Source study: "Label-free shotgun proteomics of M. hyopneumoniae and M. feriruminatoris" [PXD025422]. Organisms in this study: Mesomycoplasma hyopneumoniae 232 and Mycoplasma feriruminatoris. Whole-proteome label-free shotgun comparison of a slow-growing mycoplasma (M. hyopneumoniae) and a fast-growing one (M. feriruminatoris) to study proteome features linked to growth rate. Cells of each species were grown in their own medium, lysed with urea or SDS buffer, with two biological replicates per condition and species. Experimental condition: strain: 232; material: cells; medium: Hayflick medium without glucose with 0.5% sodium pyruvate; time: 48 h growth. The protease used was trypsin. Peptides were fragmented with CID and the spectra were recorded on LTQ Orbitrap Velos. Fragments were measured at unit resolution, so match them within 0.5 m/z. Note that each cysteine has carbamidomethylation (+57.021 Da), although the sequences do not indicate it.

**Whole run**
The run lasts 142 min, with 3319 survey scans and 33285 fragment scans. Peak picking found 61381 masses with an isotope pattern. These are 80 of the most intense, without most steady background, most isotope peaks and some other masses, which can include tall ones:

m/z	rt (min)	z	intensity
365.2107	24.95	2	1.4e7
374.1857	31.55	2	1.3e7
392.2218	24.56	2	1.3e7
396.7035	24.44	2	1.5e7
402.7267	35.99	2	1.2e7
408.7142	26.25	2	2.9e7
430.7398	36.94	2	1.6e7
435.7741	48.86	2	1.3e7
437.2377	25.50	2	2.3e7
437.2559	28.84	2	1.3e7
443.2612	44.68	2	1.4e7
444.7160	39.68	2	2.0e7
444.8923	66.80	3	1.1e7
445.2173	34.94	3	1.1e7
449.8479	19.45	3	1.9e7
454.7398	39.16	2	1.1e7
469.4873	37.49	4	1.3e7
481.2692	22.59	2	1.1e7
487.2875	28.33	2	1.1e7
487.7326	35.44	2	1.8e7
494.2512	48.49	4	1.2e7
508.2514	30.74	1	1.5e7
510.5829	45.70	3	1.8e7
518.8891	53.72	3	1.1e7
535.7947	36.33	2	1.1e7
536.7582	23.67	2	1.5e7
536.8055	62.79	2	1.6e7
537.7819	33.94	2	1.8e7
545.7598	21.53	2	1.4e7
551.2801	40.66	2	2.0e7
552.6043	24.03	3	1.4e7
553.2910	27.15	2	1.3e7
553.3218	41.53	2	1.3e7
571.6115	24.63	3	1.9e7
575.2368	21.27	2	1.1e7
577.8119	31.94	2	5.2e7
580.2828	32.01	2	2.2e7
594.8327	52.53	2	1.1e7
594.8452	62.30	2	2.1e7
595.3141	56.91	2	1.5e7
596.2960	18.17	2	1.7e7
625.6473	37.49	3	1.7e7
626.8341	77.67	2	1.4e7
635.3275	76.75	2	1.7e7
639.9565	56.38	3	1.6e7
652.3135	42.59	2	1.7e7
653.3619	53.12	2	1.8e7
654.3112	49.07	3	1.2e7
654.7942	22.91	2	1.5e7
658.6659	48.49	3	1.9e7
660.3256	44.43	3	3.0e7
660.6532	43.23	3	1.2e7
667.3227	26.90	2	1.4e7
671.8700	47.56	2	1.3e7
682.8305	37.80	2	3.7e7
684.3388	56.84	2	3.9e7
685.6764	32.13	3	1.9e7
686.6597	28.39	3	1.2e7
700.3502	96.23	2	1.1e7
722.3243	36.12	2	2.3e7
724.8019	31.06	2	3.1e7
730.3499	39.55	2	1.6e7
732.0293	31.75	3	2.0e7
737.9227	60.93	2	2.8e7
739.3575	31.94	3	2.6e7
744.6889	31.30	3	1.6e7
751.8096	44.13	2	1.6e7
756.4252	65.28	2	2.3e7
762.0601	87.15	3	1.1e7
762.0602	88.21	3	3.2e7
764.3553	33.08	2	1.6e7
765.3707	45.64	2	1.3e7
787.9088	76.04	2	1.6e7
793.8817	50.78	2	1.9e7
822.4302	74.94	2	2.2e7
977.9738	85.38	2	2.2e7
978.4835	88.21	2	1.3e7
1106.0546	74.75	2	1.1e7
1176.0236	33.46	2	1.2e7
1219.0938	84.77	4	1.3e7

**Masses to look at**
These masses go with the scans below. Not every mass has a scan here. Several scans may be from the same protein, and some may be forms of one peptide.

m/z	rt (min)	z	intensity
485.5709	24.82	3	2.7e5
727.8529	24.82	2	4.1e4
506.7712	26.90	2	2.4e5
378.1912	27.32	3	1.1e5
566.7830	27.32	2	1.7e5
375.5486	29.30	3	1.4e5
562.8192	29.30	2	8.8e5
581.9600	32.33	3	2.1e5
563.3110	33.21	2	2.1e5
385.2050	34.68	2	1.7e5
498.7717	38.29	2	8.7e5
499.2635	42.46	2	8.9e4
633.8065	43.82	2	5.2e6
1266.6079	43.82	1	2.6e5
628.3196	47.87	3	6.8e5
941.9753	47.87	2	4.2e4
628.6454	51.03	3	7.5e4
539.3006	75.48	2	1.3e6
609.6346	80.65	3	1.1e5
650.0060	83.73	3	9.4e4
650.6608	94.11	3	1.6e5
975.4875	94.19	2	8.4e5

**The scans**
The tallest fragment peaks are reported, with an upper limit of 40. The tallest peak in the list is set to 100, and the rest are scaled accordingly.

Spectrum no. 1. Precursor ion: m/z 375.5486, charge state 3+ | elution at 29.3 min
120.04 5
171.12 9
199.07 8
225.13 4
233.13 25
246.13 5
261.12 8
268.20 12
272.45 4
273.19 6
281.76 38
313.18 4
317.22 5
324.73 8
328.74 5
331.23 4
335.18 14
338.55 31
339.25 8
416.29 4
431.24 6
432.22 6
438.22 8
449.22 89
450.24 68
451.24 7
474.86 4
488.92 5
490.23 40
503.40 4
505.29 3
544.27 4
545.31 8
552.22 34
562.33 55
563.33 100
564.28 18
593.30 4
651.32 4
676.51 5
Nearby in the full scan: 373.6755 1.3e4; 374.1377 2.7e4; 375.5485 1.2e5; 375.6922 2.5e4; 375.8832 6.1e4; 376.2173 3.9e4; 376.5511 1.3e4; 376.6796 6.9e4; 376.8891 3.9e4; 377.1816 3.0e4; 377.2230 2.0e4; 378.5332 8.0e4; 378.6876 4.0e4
Marked peaks: 335.18 y3; 449.22 y4; 225.13 y4++; 562.33 y5; 281.76 y5++; 563.33 b5; 676.51 b6; 490.23 b9++; 317.22 y3-H2O; 431.24 y4-H2O; 544.27 y5-H2O; 338.55 y6++ or b6++; 564.28 b5 iso1
Peptide: KGTYIINSTK - near certain
Source protein: Elongation factor G (fusA, Q601W8, Mesomycoplasma hyopneumoniae)

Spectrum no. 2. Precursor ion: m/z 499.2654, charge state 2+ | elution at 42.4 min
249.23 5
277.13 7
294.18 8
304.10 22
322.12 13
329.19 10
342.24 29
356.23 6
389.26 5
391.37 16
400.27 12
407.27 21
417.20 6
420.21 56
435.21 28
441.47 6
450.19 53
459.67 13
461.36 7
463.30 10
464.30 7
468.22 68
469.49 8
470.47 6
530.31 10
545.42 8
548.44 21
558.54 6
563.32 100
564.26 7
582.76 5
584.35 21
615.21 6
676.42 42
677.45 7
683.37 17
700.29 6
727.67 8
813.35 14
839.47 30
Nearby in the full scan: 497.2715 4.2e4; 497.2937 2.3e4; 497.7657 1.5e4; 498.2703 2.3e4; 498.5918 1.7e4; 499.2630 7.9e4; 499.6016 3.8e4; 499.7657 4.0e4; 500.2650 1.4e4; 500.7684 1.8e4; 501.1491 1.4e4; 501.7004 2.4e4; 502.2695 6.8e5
Marked peaks: 450.19 y4; 563.32 y5; 676.42 y6; 839.47 y7; 420.21 y7++; 322.12 b3; 435.21 b4; 548.44 b5; 545.42 y5-H2O; 304.10 b3-H2O; 417.20 b4-H2O; 530.31 b5-H2O; 294.18 a3; 407.27 a4; 564.26 y5 iso1; 677.45 y6 iso1
Peptide: GTYIIN[Deamidated]STK - very likely
Source protein: Elongation factor G (fusA, Q601W8, Mesomycoplasma hyopneumoniae)

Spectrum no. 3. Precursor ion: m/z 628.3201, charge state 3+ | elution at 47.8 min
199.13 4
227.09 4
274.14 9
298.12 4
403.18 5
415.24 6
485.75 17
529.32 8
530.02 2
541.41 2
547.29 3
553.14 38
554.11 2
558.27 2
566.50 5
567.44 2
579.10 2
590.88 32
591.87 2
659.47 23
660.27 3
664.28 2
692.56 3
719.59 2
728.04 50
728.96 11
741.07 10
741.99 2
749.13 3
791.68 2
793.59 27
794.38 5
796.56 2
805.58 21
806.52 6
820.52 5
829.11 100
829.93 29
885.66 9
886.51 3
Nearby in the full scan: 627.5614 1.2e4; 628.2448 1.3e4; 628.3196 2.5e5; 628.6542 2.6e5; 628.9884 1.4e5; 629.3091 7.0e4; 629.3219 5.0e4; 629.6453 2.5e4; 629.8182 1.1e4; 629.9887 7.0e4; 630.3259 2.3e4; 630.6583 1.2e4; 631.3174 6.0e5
Marked peaks: 274.14 y2; 403.18 y3; 659.47 y11++; 728.04 y12++; 485.75 y12+++; 793.59 y13++; 829.11 y14++; 885.66 y15++; 590.88 y15+++; 227.09 b2; 298.12 b3; 741.07 b13++; 805.58 b14++; 199.13 a2; 553.14 y14+++ or b10-H2O++
Peptide: ILAMHANSREEIDEVR - very likely
Source protein: Elongation factor G (fusA, Q601W8, Mesomycoplasma hyopneumoniae)

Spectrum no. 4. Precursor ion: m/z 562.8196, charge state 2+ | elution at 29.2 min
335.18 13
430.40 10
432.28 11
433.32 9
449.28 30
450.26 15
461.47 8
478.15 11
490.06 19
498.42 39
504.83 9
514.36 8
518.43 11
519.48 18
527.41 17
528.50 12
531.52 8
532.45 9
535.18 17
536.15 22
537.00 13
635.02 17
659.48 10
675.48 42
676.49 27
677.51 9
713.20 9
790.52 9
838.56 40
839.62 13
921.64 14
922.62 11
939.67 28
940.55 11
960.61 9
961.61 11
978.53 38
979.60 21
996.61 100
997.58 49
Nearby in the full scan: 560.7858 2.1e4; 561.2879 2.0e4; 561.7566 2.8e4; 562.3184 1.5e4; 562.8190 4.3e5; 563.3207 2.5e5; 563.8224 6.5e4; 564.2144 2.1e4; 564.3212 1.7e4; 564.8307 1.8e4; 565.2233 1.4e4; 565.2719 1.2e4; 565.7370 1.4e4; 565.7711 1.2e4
Marked peaks: 335.18 y3; 449.28 y4; 675.48 y6; 838.56 y7; 939.67 y8; 996.61 y9; 450.26 b4; 790.52 b7; 978.53 b9; 659.48 b6-NH3; 960.61 b9-H2O; 961.61 b9-NH3; 432.28 b4-H2O or y4-NH3; 490.06 b9++ or y9-H2O++; 839.62 y7 iso1; 940.55 y8 iso1; 997.58 y9 iso1
Peptide: KGTYIINSTK - near certain
Source protein: Elongation factor G (fusA, Q601W8, Mesomycoplasma hyopneumoniae)

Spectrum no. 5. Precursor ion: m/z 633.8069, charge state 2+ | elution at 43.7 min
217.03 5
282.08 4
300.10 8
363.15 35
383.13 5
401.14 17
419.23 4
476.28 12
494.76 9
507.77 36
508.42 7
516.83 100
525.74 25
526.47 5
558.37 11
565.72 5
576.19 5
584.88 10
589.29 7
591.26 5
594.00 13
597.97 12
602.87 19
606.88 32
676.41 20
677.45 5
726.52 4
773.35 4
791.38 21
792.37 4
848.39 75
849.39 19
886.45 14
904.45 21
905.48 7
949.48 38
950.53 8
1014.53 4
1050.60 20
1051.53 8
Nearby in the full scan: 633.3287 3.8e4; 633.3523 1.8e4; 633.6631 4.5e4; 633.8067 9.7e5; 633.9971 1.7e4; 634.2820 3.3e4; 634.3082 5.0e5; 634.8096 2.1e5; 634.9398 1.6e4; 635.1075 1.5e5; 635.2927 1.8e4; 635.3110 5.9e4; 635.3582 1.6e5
Marked peaks: 363.15 y3; 589.29 y5; 676.41 y6; 848.39 y8; 949.48 y9; 1050.60 y10; 525.74 y10++; 217.03 b2; 419.23 b4; 591.26 b6; 904.45 b9; 516.83 y10-H2O++; 300.10 b3-H2O; 401.14 b4-H2O; 886.45 b9-H2O; 476.28 y4 or b5; 791.38 y7 or b8; 677.45 y6 iso1; 849.39 y8 iso1; 905.48 b9 iso1; 950.53 y9 iso1; 1051.53 y10 iso1
Peptide: DTTTGDSLISEK - near certain
Source protein: Elongation factor G (fusA, Q601W8, Mesomycoplasma hyopneumoniae)

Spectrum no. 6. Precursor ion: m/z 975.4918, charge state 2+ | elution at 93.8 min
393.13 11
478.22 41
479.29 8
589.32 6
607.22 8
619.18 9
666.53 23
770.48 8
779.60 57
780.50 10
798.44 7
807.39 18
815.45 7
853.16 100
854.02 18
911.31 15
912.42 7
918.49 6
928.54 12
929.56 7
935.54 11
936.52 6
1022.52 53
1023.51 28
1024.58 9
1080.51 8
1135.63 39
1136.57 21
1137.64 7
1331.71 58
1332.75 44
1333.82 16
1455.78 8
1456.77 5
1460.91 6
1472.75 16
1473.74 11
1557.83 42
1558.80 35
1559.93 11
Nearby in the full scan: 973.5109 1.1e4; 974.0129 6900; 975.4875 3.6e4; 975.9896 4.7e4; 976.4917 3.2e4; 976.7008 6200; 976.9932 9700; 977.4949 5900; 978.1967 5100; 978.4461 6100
Marked peaks: 478.22 y4; 607.22 y5; 807.39 y7; 935.54 y8; 1022.52 y9; 1135.63 y10; 1331.71 y12; 666.53 y12++; 1460.91 y13; 1557.83 y14; 779.60 y14++; 853.16 y15++; 393.13 b3; 619.18 b5; 815.45 b7; 928.54 b8; 1472.75 b13; 589.32 y5-H2O; 918.49 y8-NH3; 770.48 y14-H2O++; 798.44 b7-NH3; 1455.78 b13-NH3; 479.29 y4 iso1; 929.56 b8 iso1; 936.52 y8 iso1; 1023.51 y9 iso1; 1136.57 y10 iso1; 1332.75 y12 iso1; 1456.77 b13-NH3 iso1; 1473.74 b13 iso1; 1558.80 y14 iso1
Peptide: MNFPEPVISQSLEPFSK - near certain
Source protein: Elongation factor G (fusA, Q601W8, Mesomycoplasma hyopneumoniae)

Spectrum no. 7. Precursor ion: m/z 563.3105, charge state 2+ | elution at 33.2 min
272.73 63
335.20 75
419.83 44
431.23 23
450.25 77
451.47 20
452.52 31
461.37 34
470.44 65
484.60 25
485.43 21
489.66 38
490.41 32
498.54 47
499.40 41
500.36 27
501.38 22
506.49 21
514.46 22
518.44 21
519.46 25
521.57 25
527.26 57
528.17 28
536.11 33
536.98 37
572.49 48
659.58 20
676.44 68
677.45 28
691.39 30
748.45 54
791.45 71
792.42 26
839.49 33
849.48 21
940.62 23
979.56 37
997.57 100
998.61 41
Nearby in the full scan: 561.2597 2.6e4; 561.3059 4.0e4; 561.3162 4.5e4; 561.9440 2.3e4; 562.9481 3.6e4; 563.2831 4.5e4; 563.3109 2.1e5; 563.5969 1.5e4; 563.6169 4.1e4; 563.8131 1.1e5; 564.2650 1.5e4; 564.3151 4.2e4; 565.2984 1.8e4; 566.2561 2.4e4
Marked peaks: 335.20 y3; 676.44 y6; 839.49 y7; 940.62 y8; 997.57 y9; 791.45 b7; 979.56 b9; 450.25 y4 or b4; 490.41 b9++ or y9-H2O++; 677.45 y6 iso1; 792.42 b7 iso1; 998.61 y9 iso1
Peptide: KGTYIIN[Deamidated]STK - very likely
Source protein: Elongation factor G (fusA, Q601W8, Mesomycoplasma hyopneumoniae)

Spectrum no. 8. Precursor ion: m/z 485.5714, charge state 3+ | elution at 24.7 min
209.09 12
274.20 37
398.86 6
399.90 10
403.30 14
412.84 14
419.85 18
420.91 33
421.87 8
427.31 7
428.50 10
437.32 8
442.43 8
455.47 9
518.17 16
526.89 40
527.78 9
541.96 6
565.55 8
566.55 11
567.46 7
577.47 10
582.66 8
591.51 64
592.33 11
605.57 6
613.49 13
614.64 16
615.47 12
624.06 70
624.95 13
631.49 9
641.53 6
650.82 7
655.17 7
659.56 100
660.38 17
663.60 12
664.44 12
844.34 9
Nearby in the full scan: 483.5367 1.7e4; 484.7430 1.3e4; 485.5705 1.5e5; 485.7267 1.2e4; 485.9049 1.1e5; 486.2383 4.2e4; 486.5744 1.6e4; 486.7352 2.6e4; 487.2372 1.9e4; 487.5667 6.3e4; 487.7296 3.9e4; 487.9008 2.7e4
Against scan 3, this peptide measures about 428.25 Da lighter. Recurring here: scan 3's y2, y3 and y11++. Shifted by that mass, divided by the ion's charge: that scan's b13++ to 526.89 (b9++ here), b14++ to 591.51 (b10++ here).
Marked peaks: 274.20 y2; 403.30 y3; 518.17 y4; 631.49 y5; 624.06 y10++; 659.56 y11++; 209.09 b2; 412.84 b7++; 526.89 b9++; 591.51 b10++
Peptide: HANSREEIDEVR - near certain
Source protein: Elongation factor G (fusA, Q601W8, Mesomycoplasma hyopneumoniae)

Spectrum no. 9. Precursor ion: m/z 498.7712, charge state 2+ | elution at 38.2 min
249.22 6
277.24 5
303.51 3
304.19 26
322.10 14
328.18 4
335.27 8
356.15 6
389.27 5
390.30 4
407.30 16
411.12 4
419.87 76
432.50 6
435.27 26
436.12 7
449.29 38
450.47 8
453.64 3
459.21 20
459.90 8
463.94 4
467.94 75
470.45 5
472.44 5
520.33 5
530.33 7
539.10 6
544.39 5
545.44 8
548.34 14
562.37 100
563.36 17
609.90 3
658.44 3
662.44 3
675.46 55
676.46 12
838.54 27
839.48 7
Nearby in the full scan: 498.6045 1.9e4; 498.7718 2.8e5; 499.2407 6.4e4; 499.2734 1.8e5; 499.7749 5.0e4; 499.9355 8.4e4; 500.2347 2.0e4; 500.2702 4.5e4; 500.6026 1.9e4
Against scan 2, the neutral mass is about 0.99 Da lighter. Recurring here: that scan's b3, b4, b5 and y7++.
Marked peaks: 335.27 y3; 449.29 y4; 562.37 y5; 675.46 y6; 838.54 y7; 419.87 y7++; 470.45 y8++; 322.10 b3; 435.27 b4; 548.34 b5; 662.44 b6; 544.39 y5-H2O; 658.44 y6-NH3; 304.19 b3-H2O; 530.33 b5-H2O; 407.30 a4; 520.33 a5; 436.12 b4 iso1; 450.47 y4 iso1; 563.36 y5 iso1; 676.46 y6 iso1; 839.48 y7 iso1
Peptide: GTYIINSTK - near certain
Source protein: Elongation factor G (fusA, Q601W8, Mesomycoplasma hyopneumoniae)

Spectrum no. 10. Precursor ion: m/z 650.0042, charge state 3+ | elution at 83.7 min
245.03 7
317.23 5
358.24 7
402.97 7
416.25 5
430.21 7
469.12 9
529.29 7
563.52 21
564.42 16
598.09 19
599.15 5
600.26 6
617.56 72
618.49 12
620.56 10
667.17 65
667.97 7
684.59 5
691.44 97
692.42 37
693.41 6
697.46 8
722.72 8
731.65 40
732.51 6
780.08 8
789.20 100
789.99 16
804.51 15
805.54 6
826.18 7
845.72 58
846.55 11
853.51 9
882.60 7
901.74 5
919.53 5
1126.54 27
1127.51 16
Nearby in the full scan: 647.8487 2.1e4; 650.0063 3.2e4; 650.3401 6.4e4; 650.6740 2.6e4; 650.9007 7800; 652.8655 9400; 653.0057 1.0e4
Marked peaks: 317.23 y3; 416.25 y4; 563.52 y5; 691.44 y7; 804.51 y8; 402.97 y8++; 919.53 y9; 617.56 y12++; 667.17 y13++; 731.65 y14++; 789.20 y15++; 845.72 y16++; 780.08 y15-H2O++; 469.12 b4-H2O; 598.09 b5-H2O; 697.46 b6-H2O; 853.51 b7-H2O; 1126.54 b10-H2O; 620.56 b11-H2O++; 599.15 b5-H2O iso1; 692.42 y7 iso1; 805.54 y8 iso1; 1127.51 b10-H2O iso1
Peptide: EEIDEVRTGDIGAFVGLK - near certain
Source protein: Elongation factor G (fusA, Q601W8, Mesomycoplasma hyopneumoniae)

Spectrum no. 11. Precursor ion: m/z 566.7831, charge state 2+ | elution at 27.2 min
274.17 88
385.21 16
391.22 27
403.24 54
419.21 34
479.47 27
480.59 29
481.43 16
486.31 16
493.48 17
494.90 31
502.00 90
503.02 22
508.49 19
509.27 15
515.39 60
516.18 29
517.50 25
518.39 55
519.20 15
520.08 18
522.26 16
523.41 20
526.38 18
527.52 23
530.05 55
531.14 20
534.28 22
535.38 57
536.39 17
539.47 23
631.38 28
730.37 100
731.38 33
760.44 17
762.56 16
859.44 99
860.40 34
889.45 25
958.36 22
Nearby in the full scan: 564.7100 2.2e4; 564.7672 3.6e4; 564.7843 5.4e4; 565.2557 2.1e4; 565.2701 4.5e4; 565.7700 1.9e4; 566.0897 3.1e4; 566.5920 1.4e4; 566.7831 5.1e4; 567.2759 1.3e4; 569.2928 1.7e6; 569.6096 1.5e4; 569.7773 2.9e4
Compared with scan 8, the neutral mass is about 322.14 Da lighter. The peaks in common include that scan's y2, y3, y4 and y5.
Marked peaks: 274.17 y2; 403.24 y3; 518.39 y4; 631.38 y5; 760.44 y6; 889.45 y7; 523.41 y8++; 730.37 b6; 859.44 b7; 958.36 b8; 385.21 y3-H2O; 519.20 y4 iso1; 731.38 b6 iso1; 860.40 b7 iso1
Peptide: SREEIDEVR - near certain
Source protein: Elongation factor G (fusA, Q601W8, Mesomycoplasma hyopneumoniae)

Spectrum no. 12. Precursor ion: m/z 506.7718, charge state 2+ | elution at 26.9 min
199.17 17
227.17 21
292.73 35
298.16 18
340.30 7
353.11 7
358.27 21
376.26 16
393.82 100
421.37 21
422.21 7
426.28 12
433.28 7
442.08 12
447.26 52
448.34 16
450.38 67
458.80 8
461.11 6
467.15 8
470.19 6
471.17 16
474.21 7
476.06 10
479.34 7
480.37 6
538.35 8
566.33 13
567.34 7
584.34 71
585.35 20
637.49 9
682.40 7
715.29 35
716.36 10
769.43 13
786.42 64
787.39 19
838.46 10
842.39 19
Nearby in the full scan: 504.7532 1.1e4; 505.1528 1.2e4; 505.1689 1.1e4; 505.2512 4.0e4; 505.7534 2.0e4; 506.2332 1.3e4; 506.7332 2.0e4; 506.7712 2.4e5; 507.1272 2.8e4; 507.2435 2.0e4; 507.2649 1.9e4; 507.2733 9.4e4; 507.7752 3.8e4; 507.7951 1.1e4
Against scan 3, this peptide measures about 870.41 Da lighter. Recurring here: scan 3's b2 and b3. Moved by the same mass, divided by the ion's charge: scan 3's y12++ to 292.73 (y5++ here), y14++ to 393.82 (y7++ here), y15++ to 450.38 (y8++ here).
Marked peaks: 376.26 y3; 447.26 y4; 584.34 y5; 292.73 y5++; 715.29 y6; 786.42 y7; 393.82 y7++; 450.38 y8++; 227.17 b2; 298.16 b3; 566.33 b5; 637.49 b6; 838.46 b8; 769.43 y7-NH3; 199.17 a2; 538.35 a5; 358.27 y6++ or y3-H2O; 448.34 y4 iso1; 585.35 y5 iso1; 716.36 y6 iso1; 787.39 y7 iso1
Peptide: ILAMHANSR - near certain
Source protein: Elongation factor G (fusA, Q601W8, Mesomycoplasma hyopneumoniae)

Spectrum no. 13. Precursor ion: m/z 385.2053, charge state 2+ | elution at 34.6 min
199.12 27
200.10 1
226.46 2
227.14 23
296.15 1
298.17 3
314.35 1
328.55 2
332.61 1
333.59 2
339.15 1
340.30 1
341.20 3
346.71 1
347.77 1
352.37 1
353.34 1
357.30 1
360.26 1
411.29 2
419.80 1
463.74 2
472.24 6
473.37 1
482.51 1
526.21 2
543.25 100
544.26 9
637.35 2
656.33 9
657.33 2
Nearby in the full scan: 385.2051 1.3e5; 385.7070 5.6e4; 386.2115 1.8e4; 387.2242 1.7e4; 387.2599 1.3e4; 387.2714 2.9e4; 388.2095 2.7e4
Compared with scan 12, the neutral mass is about 243.13 Da lighter. Recurring here: that scan's b2 and b3. Moved by the same mass, divided by the ion's charge: scan 12's y5 to 341.20 (y3 here), y6 to 472.24 (y4 here), y7 to 543.25 (y5 here), y8++ to 328.55 (y6++ here).
Marked peaks: 341.20 y3; 472.24 y4; 543.25 y5; 656.33 y6; 328.55 y6++; 227.14 b2; 298.17 b3; 526.21 y5-NH3; 199.12 a2; 473.37 y4 iso1; 544.26 y5 iso1; 657.33 y6 iso1
Peptide: ILAMHAN - near certain
Source protein: Elongation factor G (fusA, Q601W8, Mesomycoplasma hyopneumoniae)

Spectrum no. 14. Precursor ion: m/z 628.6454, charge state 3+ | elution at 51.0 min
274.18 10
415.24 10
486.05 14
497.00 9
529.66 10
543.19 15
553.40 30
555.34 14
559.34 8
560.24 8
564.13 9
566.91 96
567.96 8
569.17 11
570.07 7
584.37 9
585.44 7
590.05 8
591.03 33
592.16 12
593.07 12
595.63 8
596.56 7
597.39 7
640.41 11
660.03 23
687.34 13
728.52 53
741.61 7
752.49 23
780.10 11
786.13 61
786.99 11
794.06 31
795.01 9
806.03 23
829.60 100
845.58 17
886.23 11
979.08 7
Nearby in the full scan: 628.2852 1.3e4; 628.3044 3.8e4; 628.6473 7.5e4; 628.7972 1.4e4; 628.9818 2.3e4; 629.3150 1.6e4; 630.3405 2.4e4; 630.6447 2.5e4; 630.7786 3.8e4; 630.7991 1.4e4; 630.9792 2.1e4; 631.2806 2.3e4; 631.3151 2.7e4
Compared with scan 3, the neutral mass is about 0.98 Da heavier. Recurring here: scan 3's b14++, y2, y12++, y12+++, y13++, y14++ and y15+++.
Marked peaks: 274.18 y2; 566.91 y9++; 660.03 y11++; 728.52 y12++; 486.05 y12+++; 794.06 y13++; 529.66 y13+++; 829.60 y14++; 553.40 y14+++; 886.23 y15++; 591.03 y15+++; 752.49 b7; 741.61 b13++; 806.03 b14++
Peptide: ILAMHAN[Deamidated]SREEIDEVR - near certain
Source protein: Elongation factor G (fusA, Q601W8, Mesomycoplasma hyopneumoniae)

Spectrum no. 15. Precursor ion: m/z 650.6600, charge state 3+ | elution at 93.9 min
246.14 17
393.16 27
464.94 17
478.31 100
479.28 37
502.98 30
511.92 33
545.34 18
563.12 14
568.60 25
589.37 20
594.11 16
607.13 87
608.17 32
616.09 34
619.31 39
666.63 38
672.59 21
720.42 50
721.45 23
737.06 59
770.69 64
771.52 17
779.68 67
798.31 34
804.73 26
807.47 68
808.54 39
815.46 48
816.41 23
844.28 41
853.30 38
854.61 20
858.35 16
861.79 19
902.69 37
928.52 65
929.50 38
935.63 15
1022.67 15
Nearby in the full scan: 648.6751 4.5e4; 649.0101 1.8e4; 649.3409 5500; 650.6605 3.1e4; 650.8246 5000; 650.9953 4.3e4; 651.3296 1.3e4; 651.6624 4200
Same neutral mass as scan 6, in a different charge state and at about the same time. Recurring here: scan 6's b8, y4, y7, y8, y9, y12++, y14++ and y15++.
Marked peaks: 478.31 y4; 720.42 y6; 807.47 y7; 935.63 y8; 1022.67 y9; 511.92 y9++; 568.60 y10++; 666.63 y12++; 779.68 y14++; 853.30 y15++; 246.14 b2; 393.16 b3; 619.31 b5; 815.46 b7; 928.52 b8; 464.94 b8++; 616.09 b11++; 672.59 b12++; 737.06 b13++; 902.69 b16++; 589.37 y5-H2O; 502.98 y9-H2O++; 479.28 y4 iso1; 721.45 y6 iso1; 808.54 y7 iso1; 816.41 b7 iso1; 929.50 b8 iso1
Peptide: MNFPEPVISQSLEPFSK - near certain
Source protein: Elongation factor G (fusA, Q601W8, Mesomycoplasma hyopneumoniae)

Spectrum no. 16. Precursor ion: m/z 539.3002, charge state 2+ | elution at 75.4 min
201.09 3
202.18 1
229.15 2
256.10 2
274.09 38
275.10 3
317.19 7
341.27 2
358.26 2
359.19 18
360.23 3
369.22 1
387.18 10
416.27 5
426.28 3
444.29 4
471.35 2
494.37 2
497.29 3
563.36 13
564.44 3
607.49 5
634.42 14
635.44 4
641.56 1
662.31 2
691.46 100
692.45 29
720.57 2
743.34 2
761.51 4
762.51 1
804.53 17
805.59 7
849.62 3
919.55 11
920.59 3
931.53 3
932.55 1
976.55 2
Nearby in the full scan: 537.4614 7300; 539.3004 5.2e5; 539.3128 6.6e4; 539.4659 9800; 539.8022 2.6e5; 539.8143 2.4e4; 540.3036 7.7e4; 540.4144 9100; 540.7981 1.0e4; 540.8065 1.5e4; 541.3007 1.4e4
Compared with scan 10, the neutral mass is about 870.40 Da lighter. Shared peaks include that scan's y3, y4, y5, y7, y8 and y9.
Marked peaks: 317.19 y3; 416.27 y4; 563.36 y5; 634.42 y6; 691.46 y7; 804.53 y8; 919.55 y9; 976.55 y10; 274.09 b3; 387.18 b4; 444.29 b5; 662.31 b7; 761.51 b8; 931.53 b10; 256.10 b3-H2O; 369.22 b4-H2O; 426.28 b5-H2O; 497.29 b6-H2O; 359.19 a4; 564.44 y5 iso1; 635.44 y6 iso1; 692.45 y7 iso1; 762.51 b8 iso1; 805.59 y8 iso1; 920.59 y9 iso1; 932.55 b10 iso1
Peptide: TGDIGAFVGLK - near certain
Source protein: Elongation factor G (fusA, Q601W8, Mesomycoplasma hyopneumoniae)

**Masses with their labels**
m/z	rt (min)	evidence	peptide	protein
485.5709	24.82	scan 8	HANSREEIDEVR	fusA
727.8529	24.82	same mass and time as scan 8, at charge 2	HANSREEIDEVR	fusA
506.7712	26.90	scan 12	ILAMHANSR	fusA
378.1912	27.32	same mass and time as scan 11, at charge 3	SREEIDEVR	fusA
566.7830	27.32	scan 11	SREEIDEVR	fusA
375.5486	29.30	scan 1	KGTYIINSTK	fusA
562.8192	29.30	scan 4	KGTYIINSTK	fusA
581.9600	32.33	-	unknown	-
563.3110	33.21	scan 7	KGTYIIN[Deamidated]STK	fusA
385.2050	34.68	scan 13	ILAMHAN	fusA
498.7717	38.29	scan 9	GTYIINSTK	fusA
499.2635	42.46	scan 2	GTYIIN[Deamidated]STK	fusA
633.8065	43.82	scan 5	DTTTGDSLISEK	fusA
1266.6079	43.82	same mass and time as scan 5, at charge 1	DTTTGDSLISEK	fusA
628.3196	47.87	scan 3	ILAMHANSREEIDEVR	fusA
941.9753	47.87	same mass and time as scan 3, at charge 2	ILAMHANSREEIDEVR	fusA
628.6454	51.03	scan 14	ILAMHAN[Deamidated]SREEIDEVR	fusA
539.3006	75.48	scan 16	TGDIGAFVGLK	fusA
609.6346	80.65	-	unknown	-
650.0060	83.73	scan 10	EEIDEVRTGDIGAFVGLK	fusA
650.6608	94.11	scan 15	MNFPEPVISQSLEPFSK	fusA
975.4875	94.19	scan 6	MNFPEPVISQSLEPFSK	fusA

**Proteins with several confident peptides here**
- Scans 1, 2, 3, 4, 5, 6, 7, 8, 9, 10, 11, 12, 13, 14, 15 and 16: 11 peptides of Elongation factor G (fusA, Q601W8, Mesomycoplasma hyopneumoniae). These scans cover residues 334-343, 352-390 and 399-415 of its 694 residues.